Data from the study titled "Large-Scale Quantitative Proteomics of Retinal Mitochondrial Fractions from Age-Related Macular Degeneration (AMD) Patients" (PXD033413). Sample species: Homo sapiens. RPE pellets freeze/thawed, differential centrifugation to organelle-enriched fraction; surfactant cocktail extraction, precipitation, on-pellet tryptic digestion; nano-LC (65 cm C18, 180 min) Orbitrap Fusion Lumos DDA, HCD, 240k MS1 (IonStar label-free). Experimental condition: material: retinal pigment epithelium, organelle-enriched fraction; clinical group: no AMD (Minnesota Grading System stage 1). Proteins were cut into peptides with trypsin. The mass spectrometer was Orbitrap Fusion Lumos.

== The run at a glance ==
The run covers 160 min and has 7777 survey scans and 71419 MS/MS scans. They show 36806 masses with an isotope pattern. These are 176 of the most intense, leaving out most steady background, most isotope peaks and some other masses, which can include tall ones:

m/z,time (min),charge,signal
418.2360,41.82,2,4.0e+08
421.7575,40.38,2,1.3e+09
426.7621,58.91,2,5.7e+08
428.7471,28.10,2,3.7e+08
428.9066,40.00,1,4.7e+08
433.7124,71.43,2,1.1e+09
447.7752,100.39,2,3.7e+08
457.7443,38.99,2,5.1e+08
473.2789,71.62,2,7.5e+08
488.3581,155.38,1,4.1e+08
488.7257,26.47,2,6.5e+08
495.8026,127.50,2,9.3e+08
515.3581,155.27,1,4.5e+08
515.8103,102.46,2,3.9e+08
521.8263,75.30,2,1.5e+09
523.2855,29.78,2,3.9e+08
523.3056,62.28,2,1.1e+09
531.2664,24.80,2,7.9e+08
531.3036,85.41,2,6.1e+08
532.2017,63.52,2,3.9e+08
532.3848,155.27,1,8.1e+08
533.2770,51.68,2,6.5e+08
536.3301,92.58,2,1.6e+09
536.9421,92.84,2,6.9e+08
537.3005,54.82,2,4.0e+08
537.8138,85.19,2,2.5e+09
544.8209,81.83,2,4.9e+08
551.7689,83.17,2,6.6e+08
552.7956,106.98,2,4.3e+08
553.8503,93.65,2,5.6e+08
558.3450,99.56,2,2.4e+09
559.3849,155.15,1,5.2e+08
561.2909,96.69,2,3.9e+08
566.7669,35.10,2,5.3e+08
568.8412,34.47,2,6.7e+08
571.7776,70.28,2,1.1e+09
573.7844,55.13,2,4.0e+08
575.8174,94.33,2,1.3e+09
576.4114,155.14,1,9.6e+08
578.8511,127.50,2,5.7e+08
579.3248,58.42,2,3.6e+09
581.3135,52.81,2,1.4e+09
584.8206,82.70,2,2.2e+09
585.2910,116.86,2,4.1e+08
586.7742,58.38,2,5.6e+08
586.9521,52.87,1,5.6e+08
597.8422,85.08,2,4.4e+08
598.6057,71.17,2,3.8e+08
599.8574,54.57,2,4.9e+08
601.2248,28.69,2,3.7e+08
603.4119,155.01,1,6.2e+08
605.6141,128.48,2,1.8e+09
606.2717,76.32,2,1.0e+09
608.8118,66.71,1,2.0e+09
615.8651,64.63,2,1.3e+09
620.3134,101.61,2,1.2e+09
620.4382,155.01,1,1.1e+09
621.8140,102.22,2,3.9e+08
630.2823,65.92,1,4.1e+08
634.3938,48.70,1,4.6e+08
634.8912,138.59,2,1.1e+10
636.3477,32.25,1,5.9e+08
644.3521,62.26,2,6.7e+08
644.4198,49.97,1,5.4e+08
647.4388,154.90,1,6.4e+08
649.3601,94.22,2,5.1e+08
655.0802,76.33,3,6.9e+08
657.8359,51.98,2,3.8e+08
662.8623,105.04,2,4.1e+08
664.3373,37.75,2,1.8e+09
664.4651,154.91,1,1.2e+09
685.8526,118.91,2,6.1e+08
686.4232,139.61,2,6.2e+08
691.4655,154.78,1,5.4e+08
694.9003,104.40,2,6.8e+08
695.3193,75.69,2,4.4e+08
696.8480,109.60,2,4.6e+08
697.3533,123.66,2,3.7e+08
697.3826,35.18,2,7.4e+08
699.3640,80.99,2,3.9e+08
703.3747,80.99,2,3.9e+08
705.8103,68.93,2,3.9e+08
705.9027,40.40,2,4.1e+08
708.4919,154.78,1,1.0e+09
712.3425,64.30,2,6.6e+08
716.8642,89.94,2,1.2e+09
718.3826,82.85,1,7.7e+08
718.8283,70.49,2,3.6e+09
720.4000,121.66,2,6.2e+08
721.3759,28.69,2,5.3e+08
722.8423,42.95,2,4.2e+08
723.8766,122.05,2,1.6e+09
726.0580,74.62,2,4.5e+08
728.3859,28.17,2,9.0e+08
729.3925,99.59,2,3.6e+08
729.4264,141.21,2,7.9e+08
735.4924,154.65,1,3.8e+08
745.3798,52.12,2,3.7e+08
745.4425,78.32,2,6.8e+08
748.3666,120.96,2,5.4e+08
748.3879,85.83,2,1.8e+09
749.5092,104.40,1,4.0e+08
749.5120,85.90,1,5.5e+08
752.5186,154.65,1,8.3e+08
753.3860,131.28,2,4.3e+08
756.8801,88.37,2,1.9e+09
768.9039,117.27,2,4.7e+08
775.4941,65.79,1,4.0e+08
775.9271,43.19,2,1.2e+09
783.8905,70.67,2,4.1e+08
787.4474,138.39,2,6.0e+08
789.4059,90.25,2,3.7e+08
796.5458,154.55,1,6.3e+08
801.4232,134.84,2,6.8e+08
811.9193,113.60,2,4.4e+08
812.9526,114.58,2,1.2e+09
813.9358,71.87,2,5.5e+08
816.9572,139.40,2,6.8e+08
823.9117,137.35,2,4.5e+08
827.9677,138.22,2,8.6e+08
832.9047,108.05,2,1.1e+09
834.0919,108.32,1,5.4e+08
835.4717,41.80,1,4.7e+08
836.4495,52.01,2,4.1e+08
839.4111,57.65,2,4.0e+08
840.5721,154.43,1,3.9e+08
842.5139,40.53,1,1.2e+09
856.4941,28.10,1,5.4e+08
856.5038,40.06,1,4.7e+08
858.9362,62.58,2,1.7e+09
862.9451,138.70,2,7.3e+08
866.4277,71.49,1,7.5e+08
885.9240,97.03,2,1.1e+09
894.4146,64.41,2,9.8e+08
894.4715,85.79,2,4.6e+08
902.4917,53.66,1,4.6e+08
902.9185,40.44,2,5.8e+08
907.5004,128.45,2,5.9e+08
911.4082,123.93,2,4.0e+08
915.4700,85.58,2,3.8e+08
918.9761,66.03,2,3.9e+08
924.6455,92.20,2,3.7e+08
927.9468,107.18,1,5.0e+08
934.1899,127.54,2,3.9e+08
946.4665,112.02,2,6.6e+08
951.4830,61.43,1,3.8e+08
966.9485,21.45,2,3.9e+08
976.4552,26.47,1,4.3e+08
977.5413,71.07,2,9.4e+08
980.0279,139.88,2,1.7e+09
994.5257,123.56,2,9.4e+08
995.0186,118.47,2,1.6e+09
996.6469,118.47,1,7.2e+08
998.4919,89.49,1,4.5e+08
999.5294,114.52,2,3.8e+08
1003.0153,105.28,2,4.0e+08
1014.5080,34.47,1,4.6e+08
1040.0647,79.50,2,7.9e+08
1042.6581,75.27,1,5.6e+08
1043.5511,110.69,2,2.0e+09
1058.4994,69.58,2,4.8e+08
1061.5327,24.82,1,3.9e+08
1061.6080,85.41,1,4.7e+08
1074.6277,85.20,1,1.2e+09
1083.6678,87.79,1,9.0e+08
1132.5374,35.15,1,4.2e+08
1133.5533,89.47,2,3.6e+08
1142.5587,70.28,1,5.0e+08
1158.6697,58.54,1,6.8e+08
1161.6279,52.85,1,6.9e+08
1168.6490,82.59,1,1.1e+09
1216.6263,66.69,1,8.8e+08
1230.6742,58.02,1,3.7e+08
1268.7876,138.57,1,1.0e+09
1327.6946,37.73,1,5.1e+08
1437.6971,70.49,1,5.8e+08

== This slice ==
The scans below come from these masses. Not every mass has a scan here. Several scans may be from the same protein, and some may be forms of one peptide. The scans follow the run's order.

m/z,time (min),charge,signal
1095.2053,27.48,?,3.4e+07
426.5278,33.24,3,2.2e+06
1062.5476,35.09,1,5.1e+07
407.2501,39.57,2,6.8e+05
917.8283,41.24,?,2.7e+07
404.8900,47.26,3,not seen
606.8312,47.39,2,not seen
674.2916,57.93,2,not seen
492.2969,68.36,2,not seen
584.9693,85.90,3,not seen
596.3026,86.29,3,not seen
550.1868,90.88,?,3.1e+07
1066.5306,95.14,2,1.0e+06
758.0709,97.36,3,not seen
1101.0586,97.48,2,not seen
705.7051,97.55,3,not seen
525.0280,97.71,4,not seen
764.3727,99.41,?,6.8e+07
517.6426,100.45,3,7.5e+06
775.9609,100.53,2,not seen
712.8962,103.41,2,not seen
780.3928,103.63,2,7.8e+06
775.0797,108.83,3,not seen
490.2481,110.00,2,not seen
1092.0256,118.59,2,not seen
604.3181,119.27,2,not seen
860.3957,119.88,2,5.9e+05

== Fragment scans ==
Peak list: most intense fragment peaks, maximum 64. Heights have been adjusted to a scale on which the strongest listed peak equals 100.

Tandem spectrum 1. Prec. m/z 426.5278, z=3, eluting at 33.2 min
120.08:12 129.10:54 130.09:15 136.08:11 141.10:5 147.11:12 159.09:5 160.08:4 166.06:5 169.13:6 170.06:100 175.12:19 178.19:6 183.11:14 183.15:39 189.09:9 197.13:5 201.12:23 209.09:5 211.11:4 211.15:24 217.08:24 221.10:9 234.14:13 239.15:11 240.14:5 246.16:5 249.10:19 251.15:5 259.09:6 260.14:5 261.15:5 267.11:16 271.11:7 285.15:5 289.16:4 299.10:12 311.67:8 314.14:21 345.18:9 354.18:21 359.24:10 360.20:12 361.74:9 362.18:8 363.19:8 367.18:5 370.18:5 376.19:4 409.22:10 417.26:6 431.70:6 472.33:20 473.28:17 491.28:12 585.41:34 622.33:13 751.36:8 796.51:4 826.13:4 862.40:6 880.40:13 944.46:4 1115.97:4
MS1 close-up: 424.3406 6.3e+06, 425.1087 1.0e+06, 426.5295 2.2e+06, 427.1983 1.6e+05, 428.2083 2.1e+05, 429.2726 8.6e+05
What each peak is: -
Rank 1: no confident match

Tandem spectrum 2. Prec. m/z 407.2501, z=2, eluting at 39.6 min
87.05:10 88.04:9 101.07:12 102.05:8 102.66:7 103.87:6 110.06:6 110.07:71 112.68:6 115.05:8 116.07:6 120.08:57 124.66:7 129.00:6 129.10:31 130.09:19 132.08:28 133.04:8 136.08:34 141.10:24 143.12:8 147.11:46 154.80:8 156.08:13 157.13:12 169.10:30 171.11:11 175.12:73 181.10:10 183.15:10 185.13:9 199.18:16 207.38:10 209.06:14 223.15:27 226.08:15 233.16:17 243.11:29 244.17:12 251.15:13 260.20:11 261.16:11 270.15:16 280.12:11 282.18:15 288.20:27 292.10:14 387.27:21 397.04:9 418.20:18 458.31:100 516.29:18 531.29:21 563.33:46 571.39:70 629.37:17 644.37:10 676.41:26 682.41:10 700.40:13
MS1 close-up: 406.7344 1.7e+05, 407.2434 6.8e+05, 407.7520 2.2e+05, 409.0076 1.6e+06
What each peak is:
87.05,a1+
101.07,imm(Q)
175.12,y1+
226.08,b2-NH3+
243.11,b2+
288.20,y2+
387.27,y3+
458.31,y4+
571.39,y5+
Rank 1: NQLAVLR
Probability correct: 0.98

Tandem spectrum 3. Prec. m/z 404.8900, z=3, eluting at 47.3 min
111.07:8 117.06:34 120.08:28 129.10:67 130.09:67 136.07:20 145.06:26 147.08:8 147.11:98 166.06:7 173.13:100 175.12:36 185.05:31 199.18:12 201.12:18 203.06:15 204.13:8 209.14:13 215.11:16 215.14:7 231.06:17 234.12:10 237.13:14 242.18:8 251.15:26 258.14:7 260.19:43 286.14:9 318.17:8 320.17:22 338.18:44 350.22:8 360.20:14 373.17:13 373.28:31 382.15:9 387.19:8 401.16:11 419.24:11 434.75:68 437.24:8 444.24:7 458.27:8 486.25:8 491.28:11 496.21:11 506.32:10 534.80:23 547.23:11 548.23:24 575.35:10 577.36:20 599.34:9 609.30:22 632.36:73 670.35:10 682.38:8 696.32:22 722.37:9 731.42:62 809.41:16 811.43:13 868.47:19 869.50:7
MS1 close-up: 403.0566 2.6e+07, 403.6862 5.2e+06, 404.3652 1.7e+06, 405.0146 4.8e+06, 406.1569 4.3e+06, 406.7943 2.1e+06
What each peak is:
117.06,a2+
129.10,y1-H2O+
130.09,y1-NH3+
145.06,b2+
147.11,y1+
242.18,y2-H2O+
260.19,y2+
320.17,int. SLH-H2O
338.18,int. SLH
350.22,int. LHV
373.17,int. GSDL
373.28,y3+
434.75,y8++
437.24,int. SLHV
491.28,y9++
534.80,y10++
632.36,y6+
731.42,y7+
868.47,y8+
Rank 1: GSSLHVGSDLLK
Probability correct: 0.99

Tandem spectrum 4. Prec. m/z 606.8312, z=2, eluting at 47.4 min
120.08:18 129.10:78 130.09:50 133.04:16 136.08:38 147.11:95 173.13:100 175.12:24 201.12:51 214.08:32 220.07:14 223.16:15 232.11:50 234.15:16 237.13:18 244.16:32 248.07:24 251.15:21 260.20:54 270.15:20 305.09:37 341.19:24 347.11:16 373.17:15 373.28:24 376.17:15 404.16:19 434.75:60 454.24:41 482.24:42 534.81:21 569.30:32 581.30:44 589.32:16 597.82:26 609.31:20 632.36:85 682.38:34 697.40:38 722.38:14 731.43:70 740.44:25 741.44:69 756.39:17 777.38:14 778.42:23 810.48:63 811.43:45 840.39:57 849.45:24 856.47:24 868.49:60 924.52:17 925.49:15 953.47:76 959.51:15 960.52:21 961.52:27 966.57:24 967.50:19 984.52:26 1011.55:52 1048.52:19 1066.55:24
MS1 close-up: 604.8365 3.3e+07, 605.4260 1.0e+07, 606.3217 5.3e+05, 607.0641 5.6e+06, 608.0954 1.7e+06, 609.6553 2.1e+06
Same neutral mass as scan 3, at another charge and at about the same time. The peaks in common include scan 3's y1+, y2+, y3+, y6+, y7+, y8+, y8++ and y10++.
What each peak is:
129.10,y1-H2O+
130.09,y1-NH3+
147.11,y1+
214.08,b3-H2O+
260.20,y2+
373.17,int. GSDL
373.28,y3+
434.75,y8++
454.24,a5+
482.24,b5+
534.81,y10++
581.30,b6+
597.82,precursor-H2O++
632.36,y6+
731.43,y7+
840.39,b9+
868.49,y8+
953.47,b10+
1066.55,b11+
Rank 1: GSSLHVGSDLLK
Probability correct: 0.99

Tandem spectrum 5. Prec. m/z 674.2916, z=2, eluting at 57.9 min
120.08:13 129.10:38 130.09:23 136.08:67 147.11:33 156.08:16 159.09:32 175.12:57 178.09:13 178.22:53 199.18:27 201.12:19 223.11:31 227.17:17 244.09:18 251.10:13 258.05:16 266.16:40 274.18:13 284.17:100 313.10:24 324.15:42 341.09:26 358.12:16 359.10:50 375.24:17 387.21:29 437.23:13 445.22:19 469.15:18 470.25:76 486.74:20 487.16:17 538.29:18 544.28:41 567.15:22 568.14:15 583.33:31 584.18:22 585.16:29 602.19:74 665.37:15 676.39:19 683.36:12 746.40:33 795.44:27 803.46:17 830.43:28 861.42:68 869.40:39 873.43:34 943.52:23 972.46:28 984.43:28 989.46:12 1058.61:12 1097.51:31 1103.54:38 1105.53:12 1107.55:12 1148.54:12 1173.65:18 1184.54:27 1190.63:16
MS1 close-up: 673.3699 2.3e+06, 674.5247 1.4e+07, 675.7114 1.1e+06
What each peak is:
129.10,y1-H2O+
130.09,y1-NH3+
136.08,imm(Y)
147.11,y1+
159.09,imm(W)
244.09,int. QD
258.05,b2+
266.16,y2-H2O+
284.17,y2+
324.15,int. WH
341.09,b3-H2O+
359.10,b3+
437.23,int. IWH
469.15,b4-H2O+
470.25,y3+
486.74,y7-NH3++
487.16,b4+
583.33,y4+
584.18,b5-H2O+
585.16,b5-NH3+
602.19,b5+
746.40,y5+
861.42,y6+
972.46,y7-NH3+
Rank 1: C(cam)N(-nh3)TQDYIWHK
Probability correct: 0.60
Close rivals: C(cam)NTQ(-nh3)DYIWHK - 0.15
The peaks do not settle the modification site.

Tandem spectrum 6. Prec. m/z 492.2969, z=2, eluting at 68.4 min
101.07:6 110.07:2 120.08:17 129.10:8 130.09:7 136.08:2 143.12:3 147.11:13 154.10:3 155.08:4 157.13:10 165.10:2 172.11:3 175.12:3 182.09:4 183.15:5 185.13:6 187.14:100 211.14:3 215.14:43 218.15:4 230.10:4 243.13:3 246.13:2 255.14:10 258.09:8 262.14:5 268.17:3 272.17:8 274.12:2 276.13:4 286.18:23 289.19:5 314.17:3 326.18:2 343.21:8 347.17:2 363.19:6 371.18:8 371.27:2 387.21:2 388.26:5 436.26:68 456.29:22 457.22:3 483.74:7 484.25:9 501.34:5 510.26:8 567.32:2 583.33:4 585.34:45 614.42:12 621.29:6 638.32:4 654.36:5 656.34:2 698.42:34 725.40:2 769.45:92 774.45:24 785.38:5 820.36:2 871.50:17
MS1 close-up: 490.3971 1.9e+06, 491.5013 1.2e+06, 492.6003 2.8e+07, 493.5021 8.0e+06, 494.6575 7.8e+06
What each peak is:
157.13,int. LA-CO
175.12,y1+
185.13,int. LA
187.14,a2+
215.14,b2+
243.13,int. IE
255.14,y2-NH3+
268.17,b3-H2O+
272.17,y2+
286.18,b3+
314.17,int. AIE
326.18,y3-NH3+
343.21,y3+
456.29,y4+
567.32,y5-H2O+
585.34,y5+
698.42,y6+
769.45,y7+
Rank 1: TLAIELAPR
Probability correct: 0.99
Likely interfering peptide: IPC(cam)LIVAAK [z=2] - y1+ 147.11, b2+ 211.14, y2+ 218.15, y3+ 289.19, b3+ 371.18, y4+ 388.26, y5+ 501.34, y6+ 614.42, y7+ 774.45, y8+ 871.50

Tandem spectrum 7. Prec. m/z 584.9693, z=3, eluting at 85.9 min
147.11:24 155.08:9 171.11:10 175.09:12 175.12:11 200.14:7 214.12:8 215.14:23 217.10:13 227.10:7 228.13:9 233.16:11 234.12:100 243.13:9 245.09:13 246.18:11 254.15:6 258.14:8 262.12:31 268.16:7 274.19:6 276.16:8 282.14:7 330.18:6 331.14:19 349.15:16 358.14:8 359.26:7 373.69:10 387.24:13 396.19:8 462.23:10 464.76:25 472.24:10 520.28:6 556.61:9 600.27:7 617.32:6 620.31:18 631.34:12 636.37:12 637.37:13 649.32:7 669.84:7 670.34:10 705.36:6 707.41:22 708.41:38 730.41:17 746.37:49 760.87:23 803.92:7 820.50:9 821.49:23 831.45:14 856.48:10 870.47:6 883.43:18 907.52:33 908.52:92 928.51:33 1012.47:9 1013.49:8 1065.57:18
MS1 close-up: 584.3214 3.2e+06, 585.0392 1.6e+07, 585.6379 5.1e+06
What each peak is: -
Rank 1: not identified
Several fragments fit a peptide of similar m/z: NFSIAYNIVK [z=2] - y1+ 147.11, y2+ 246.18, b2+ 262.12, b3+ 349.15, b4+ 462.23, y5+ 636.37, y6+ 707.41, y7+ 820.50, y8+ 907.52

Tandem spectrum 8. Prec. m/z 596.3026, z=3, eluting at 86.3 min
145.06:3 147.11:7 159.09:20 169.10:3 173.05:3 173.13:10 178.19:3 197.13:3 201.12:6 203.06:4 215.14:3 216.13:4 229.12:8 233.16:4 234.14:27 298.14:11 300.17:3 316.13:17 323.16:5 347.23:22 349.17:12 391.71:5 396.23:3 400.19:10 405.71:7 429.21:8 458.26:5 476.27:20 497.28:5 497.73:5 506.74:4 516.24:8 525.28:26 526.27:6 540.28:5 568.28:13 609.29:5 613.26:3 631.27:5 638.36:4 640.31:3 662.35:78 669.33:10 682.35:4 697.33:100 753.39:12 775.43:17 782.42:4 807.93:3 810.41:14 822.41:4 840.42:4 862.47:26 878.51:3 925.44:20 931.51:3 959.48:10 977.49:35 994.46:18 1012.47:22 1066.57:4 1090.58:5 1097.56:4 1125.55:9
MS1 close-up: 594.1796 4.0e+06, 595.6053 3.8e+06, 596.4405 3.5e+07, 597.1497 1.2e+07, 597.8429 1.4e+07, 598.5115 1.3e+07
What each peak is:
145.06,a2+
147.11,y1+
159.09,imm(W)
169.10,int. PA
173.05,b2+
173.13,int. SL-CO
201.12,int. SL
203.06,int. DS
216.13,y2-H2O+
229.12,int. ID
234.14,y2+
298.14,int. PAE
300.17,int. LW
316.13,int. WE
323.16,y5-NH3++
347.23,y3+
349.17,b7++
396.23,int. ARPA
400.19,b4+
405.71,b8++
429.21,int. LWE
458.26,y4-H2O+
476.27,y4+
497.73,b10-H2O++
506.74,b10++
516.24,int. SLWE
568.28,b6+
662.35,y5+
669.33,a7+
697.33,b7+
775.43,y6+
782.42,a8+
807.93,y14++
810.41,b8+
862.47,y7+
925.44,b9+
959.48,y8-H2O+
977.49,y8+
994.46,b10-H2O+
1012.47,b10+
1090.58,y9+
1097.56,a11+
1125.55,b11+
Rank 1: GDARPAEIDSLWEISK
Probability correct: 0.99

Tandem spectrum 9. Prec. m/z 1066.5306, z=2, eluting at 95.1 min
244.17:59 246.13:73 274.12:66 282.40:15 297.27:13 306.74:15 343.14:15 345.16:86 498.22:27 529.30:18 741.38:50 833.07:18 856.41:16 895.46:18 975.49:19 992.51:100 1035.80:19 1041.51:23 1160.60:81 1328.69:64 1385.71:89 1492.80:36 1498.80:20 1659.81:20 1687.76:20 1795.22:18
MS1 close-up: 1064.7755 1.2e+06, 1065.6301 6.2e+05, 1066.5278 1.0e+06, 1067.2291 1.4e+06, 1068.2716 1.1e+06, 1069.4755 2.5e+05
What each peak is:
246.13,a2+
274.12,b2+
343.14,b3-H2O+
741.38,y7+
895.46,y9+
975.49,y10-NH3+
992.51,y10+
1160.60,y12+
1328.69,y14+
1385.71,y15+
1498.80,y16+
Rank 1: WSSLC(cam)LGPAPAPPGPVSPEGR
Probability correct: 0.90

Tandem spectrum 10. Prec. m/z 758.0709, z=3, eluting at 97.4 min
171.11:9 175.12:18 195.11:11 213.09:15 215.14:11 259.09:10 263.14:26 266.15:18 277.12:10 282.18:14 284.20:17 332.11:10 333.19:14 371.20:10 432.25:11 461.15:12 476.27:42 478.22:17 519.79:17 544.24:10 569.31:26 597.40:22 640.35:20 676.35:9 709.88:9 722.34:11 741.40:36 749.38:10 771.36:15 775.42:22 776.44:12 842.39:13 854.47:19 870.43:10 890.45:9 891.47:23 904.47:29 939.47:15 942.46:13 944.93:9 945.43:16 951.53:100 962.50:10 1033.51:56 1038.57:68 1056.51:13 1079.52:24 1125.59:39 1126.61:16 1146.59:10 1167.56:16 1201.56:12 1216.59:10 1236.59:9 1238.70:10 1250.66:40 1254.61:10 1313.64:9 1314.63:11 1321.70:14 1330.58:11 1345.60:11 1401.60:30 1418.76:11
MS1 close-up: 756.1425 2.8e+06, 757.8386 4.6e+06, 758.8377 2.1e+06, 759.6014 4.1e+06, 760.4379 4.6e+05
What each peak is: -
Rank 1: unidentified

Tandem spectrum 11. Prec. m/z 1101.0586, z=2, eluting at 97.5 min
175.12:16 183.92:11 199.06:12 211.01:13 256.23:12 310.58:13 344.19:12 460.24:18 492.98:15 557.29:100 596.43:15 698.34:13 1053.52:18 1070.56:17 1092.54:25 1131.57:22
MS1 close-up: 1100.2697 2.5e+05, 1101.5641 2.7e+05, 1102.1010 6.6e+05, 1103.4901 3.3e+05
What each peak is:
460.24,y4+
557.29,y5+
1070.56,b9+
1092.54,precursor-NH3++
1131.57,y9+
Rank 1: QLLEELDKTPWQYPPESK
Probability correct: 0.60

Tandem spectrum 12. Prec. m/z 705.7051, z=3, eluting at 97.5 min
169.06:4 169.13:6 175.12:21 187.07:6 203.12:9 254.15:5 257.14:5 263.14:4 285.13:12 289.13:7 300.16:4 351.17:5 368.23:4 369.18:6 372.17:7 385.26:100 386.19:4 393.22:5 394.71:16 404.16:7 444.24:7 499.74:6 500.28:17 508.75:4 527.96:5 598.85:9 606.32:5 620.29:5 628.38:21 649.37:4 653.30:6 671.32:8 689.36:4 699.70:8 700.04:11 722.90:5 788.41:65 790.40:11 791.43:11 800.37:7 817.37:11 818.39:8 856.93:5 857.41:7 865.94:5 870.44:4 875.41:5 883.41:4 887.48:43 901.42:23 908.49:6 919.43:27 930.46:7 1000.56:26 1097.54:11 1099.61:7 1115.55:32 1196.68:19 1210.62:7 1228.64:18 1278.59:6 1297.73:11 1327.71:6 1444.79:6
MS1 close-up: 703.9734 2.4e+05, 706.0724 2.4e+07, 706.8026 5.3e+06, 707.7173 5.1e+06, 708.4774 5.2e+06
What each peak is:
169.06,b2-H2O+
175.12,y1+
187.07,b2+
257.14,int. FH-CO
285.13,int. FH
289.13,int. C(cam)K
300.16,b3+
368.23,y3-NH3+
369.18,b4-H2O+
372.17,int. SFH
385.26,y3+
386.19,int. HFT
394.71,y6++
404.16,int. C(cam)KD
444.24,y7++
499.74,b9-H2O++
500.28,y4+
508.75,b9++
598.85,y10++
628.38,y5+
649.37,y11++
653.30,b6-H2O+
671.32,b6+
699.70,precursor-H2O+++
700.04,precursor-H2O+++ isotope
722.90,y12++
788.41,y6+
791.43,y13++
800.37,b7-H2O+
818.39,b7+
856.93,b15-H2O++
857.41,b15-NH3++
870.44,y7-NH3+
887.48,y7+
901.42,b8-H2O+
908.49,y15++
919.43,b8+
1000.56,y8+
1097.54,b10-H2O+
1115.55,b10+
1196.68,y10+
1210.62,b11-H2O+
1228.64,b11+
1297.73,y11+
1327.71,b12+
1444.79,y12+
Rank 1: EGISFHFTPVLVC(cam)KDPIR
Probability correct: 0.99

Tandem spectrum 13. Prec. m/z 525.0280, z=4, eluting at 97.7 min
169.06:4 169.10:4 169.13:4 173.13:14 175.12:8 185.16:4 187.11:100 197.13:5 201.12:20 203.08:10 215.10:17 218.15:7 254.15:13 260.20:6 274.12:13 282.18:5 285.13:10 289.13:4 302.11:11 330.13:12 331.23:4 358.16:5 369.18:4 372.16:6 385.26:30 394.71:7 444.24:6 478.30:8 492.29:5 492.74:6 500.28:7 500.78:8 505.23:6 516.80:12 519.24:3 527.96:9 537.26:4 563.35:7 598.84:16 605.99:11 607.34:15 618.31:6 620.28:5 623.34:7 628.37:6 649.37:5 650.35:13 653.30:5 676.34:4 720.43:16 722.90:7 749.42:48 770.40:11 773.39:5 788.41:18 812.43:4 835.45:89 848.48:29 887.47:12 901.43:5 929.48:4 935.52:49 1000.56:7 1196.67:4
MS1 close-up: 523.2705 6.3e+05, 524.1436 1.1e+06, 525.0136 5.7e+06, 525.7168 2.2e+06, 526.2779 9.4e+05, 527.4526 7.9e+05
Against scan 12, this peptide measures about 18.01 Da lighter. Shared peaks include scan 12's y6++, y7+, y7++, y8+, y10+, y10++, y11++ and y12++. Moved by the same mass: scan 12's b2+ to 169.06, b6+ to 653.30, b8+ to 901.43.
What each peak is:
169.06,b2+
175.12,y1+
254.15,a3+
369.18,b4+
372.16,int. SFH
385.26,y3+
394.71,y6++
444.24,y7++
500.28,y4+
500.78,y8++
527.96,y13+++
598.84,y10++
605.99,y15+++
628.37,y5+
649.37,y11++
653.30,b6+
722.90,y12++
770.40,y6-H2O+
788.41,y6+
887.47,y7+
901.43,b8+
1000.56,y8+
1196.67,y10+
Rank 1: (pyro)-EGISFHFTPVLVC(cam)KDPIR
Probability correct: 0.70

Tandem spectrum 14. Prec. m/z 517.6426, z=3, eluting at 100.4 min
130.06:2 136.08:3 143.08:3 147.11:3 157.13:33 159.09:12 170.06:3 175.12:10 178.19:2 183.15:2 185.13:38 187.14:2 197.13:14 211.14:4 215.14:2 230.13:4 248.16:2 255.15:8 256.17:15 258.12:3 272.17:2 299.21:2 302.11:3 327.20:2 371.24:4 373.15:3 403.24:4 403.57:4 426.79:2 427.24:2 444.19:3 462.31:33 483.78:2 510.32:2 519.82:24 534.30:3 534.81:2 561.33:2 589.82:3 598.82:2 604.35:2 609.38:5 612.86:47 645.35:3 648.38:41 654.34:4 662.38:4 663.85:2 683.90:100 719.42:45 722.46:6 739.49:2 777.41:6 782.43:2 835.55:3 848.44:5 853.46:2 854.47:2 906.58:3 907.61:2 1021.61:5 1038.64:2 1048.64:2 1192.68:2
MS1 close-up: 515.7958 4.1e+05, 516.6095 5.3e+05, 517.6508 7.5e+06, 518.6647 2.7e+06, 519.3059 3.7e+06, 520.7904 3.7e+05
What each peak is:
143.08,int. AA
157.13,a2+
159.09,imm(W)
175.12,y1+
185.13,b2+
197.13,int. PV
230.13,int. AW-CO
256.17,b3+
258.12,int. AW
299.21,a4+
302.11,int. WD
327.20,b4+
371.24,y3+
373.15,int. AWD
426.79,y7++
444.19,int. AAWD
462.31,y8++
510.32,y4-NH3+
519.82,y9++
604.35,y10-NH3++
609.38,y5-NH3+
612.86,y10++
648.38,y11++
683.90,y12++
719.42,y13++
722.46,y6-NH3+
739.49,y6+
835.55,y7-NH3+
906.58,y8-NH3+
1021.61,y9-NH3+
1038.64,y9+
Rank 1: LAAAWDALIVRPVR
Probability correct: 0.95

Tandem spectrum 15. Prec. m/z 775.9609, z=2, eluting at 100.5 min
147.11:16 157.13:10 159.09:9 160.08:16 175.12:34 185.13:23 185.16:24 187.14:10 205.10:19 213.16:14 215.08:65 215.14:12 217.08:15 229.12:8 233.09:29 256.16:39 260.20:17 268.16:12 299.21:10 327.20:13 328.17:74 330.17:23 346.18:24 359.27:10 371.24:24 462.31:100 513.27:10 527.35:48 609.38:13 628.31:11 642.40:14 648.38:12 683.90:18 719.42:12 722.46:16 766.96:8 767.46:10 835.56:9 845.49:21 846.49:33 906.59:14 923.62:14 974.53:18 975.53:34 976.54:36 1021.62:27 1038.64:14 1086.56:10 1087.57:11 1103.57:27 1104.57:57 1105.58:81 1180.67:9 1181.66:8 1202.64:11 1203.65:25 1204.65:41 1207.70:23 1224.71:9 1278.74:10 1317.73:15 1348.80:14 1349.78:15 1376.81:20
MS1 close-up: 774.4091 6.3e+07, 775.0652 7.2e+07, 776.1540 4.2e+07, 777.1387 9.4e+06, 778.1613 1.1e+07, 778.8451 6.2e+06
Same neutral mass as scan 14, at another charge and at about the same time. The peaks in common include that scan's b4+, y1+, y3+, y8++, y9+, y11++, y12++ and y13++.
What each peak is:
157.13,a2+
159.09,imm(W)
175.12,y1+
185.13,b2+
256.16,b3+
299.21,a4+
327.20,b4+
371.24,y3+
462.31,y8++
513.27,b5+
609.38,y5-NH3+
628.31,b6+
648.38,y11++
683.90,y12++
719.42,y13++
722.46,y6-NH3+
766.96,precursor-H2O++
767.46,precursor-H2O++ isotope
835.56,y7-NH3+
906.59,y8-NH3+
923.62,y8+
1021.62,y9-NH3+
1038.64,y9+
1180.67,b11+
1207.70,y10-NH3+
1224.71,y10+
1278.74,y11-NH3+
1348.80,y12-H2O+
1349.78,y12-NH3+
1376.81,b13+
Rank 1: LAAAWDALIVRPVR
Probability correct: 0.99

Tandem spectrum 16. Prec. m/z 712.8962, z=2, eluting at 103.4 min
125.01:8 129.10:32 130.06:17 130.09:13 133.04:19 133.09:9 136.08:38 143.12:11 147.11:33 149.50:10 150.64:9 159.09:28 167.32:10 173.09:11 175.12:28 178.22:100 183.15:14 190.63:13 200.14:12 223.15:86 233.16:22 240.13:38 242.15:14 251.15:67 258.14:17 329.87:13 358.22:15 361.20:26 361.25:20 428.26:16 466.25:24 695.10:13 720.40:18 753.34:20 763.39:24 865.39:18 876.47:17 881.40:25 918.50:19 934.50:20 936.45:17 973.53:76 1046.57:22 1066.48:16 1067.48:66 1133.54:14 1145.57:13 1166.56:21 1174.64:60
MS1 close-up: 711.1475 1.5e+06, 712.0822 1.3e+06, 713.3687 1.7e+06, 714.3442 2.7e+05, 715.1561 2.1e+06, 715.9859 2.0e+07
What each peak is:
129.10,y1-H2O+
130.09,y1-NH3+
147.11,y1+
159.09,imm(W)
223.15,a2+
251.15,b2+
361.20,b3-H2O+
361.25,y3+
720.40,b6+
1046.57,y9+
1174.64,y10+
Rank 1: HIQIDLSAWTLK
Probability correct: 0.90

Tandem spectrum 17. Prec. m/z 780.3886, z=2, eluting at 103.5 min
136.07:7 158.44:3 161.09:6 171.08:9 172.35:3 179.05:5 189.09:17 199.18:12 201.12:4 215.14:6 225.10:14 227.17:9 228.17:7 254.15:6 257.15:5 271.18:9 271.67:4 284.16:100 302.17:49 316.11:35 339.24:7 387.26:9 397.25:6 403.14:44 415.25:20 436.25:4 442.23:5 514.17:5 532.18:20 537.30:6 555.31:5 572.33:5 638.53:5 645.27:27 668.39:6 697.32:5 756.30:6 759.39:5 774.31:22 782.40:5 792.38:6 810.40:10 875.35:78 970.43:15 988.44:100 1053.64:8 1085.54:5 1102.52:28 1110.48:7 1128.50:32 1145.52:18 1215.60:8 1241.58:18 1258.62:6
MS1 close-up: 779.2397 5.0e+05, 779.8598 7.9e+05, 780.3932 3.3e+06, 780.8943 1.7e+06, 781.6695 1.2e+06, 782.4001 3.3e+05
What each peak is:
161.09,a2+
171.08,b2-H2O+
179.05,y1+
189.09,b2+
199.18,int. LL-CO
201.12,int. SL
215.14,int. LT
225.10,int. SH
227.17,int. LL
271.18,int. LR(cit)
284.16,b3-H2O+
302.17,b3+
316.11,y2+
387.26,a4+
397.25,b4-H2O+
403.14,y3+
415.25,b4+
514.17,y4-H2O+
532.18,y4+
555.31,b5-NH3+
645.27,y5+
668.39,b6-NH3+
756.30,y6-H2O+
774.31,y6+
875.35,y7+
970.43,y8-H2O+
988.44,y8+
1128.50,y9-NH3+
1145.52,y9+
1241.58,y10-NH3+
Rank 1: TSLLR(cit)LTELESHC(cam)
Probability correct: 0.90

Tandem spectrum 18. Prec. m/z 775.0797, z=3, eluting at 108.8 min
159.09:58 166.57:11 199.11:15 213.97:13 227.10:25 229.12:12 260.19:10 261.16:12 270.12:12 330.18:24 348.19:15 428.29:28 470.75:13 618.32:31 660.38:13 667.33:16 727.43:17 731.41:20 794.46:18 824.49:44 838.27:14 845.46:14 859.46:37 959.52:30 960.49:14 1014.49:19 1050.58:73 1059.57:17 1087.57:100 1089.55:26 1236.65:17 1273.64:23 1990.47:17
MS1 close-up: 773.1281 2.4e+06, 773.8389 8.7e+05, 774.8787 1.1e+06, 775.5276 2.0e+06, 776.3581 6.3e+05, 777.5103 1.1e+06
What each peak is:
159.09,imm(W)
199.11,int. PE-CO
227.10,int. PE
229.12,int. VE
260.19,y2+
428.29,y4+
618.32,b6+
727.43,y7+
731.41,b7+
824.49,y8+
859.46,b8+
1050.58,y10+
1059.57,a10+
1087.57,b10+
1236.65,y11+
1273.64,b11+
Rank 1: RSSVSTIQVEWPEPDLAPAIK
Probability correct: 0.90

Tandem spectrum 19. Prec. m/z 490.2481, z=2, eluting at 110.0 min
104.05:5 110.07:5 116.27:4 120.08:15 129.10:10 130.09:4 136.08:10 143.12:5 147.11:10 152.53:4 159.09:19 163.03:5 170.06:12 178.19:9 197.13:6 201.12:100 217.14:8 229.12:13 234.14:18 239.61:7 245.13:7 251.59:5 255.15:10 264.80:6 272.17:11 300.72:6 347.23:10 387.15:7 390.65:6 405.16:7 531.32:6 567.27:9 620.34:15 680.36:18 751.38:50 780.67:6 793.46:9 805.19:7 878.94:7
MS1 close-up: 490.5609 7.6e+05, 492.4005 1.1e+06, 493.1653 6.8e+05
What each peak is:
104.05,imm(M)
129.10,y1-H2O+
130.09,y1-NH3+
147.11,y1+
159.09,imm(W)
201.12,a2+
217.14,int. IM-CO
229.12,b2+
234.14,y2+
245.13,int. IM
347.23,y3+
387.15,int. MSW-H2O
405.16,int. MSW
620.34,y5+
751.38,y6+
Rank 1: DIMSWLSK
Probability correct: 0.99

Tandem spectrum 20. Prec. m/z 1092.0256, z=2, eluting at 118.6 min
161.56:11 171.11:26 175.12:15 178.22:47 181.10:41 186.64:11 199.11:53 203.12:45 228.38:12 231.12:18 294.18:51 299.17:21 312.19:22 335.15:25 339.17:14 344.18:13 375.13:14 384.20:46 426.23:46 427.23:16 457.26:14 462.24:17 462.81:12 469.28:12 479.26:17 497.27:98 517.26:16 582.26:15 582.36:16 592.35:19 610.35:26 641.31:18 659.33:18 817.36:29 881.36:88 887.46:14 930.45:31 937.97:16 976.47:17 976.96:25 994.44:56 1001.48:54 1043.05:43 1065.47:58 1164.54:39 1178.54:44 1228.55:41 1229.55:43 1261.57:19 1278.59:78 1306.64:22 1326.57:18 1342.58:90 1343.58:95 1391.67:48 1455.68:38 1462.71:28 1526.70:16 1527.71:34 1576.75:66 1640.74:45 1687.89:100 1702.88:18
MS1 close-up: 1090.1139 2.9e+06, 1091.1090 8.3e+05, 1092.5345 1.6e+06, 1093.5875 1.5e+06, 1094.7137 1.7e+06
What each peak is: -
Rank 1: unassigned

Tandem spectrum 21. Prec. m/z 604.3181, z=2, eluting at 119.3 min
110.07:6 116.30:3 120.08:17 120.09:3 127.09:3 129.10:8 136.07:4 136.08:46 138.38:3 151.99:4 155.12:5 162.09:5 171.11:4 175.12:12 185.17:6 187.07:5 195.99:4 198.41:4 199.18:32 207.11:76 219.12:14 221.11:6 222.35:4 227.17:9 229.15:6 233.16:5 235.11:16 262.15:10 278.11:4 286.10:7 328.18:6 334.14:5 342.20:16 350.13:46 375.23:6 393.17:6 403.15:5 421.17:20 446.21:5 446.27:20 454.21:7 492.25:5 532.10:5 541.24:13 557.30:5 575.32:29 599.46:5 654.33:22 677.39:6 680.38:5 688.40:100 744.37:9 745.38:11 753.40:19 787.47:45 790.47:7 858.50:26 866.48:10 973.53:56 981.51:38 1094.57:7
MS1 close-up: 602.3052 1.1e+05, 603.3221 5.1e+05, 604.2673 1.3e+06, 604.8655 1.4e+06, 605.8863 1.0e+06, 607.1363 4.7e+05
What each peak is:
120.08,imm(F)
171.11,int. AV
175.12,y1+
187.07,int. DA
207.11,a2+
235.11,b2+
262.15,y2+
334.14,int. FDA
350.13,b3+
375.23,y3+
393.17,a4+
421.17,b4+
446.27,y4+
575.32,y5+
688.40,y6+
787.47,y7+
858.50,y8+
973.53,y9+
Rank 1: SFDAVLEALSR
Probability correct: 0.99
Likely interfering peptide: ILDLVISC(cam)FK [z=2] - b2+ 227.17, b3+ 342.20, y3+ 454.21, y4+ 541.24, y5+ 654.33, y6+ 753.40, y7+ 866.48, y8+ 981.51

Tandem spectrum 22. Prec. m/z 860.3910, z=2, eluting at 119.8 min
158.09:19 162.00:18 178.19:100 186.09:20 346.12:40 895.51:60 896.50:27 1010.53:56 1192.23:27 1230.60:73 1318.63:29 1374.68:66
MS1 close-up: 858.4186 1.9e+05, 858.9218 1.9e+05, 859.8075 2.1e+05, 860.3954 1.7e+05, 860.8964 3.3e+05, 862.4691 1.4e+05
What each peak is: -
Rank 1: no reliable match

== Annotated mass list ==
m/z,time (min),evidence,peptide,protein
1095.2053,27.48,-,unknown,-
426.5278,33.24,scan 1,unknown,-
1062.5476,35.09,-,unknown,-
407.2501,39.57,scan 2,NQLAVLR,CHMP3
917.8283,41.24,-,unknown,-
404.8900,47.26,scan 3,GSSLHVGSDLLK,PLXNB2
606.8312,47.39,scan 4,GSSLHVGSDLLK,PLXNB2
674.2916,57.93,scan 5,C(cam)N(-nh3)TQDYIWHK (uncertain),"CSPG5, if the peptide is right"
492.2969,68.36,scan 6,TLAIELAPR,DHRS4 (or a close relative)
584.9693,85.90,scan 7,unknown,-
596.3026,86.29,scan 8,GDARPAEIDSLWEISK,NDUFV1
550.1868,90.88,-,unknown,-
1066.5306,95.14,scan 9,WSSLC(cam)LGPAPAPPGPVSPEGR,ADPGK
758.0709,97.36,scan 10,unknown,-
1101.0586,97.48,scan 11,QLLEELDKTPWQYPPESK (uncertain),"HACL1, if the peptide is right"
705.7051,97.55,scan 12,EGISFHFTPVLVC(cam)KDPIR,ADPGK
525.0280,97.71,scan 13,(pyro)-EGISFHFTPVLVC(cam)KDPIR (uncertain),"ADPGK, if the peptide is right"
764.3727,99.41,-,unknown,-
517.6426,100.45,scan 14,LAAAWDALIVRPVR,ADPGK
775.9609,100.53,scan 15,LAAAWDALIVRPVR,ADPGK
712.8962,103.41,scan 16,HIQIDLSAWTLK,BMP3
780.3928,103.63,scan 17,TSLLR(cit)LTELESHC(cam),SLC6A13
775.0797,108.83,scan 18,RSSVSTIQVEWPEPDLAPAIK,CLDN23
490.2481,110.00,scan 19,DIMSWLSK,BMP3
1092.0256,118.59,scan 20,unknown,-
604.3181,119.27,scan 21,SFDAVLEALSR,CC2D1A
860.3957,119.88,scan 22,unknown,-

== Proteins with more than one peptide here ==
- Scans 9, 12, 14 and 15: 3 peptides of ADP-dependent glucokinase (ADPGK, Q9BRR6). These scans cover residues 36-70 and 458-475 of its 497 residues. Scan 13 may belong here too.
- Scans 16 and 19: 2 peptides of Bone morphogenetic protein 3 (BMP3, P12645). These scans cover residues 160-171 and 193-200 of its 472 residues.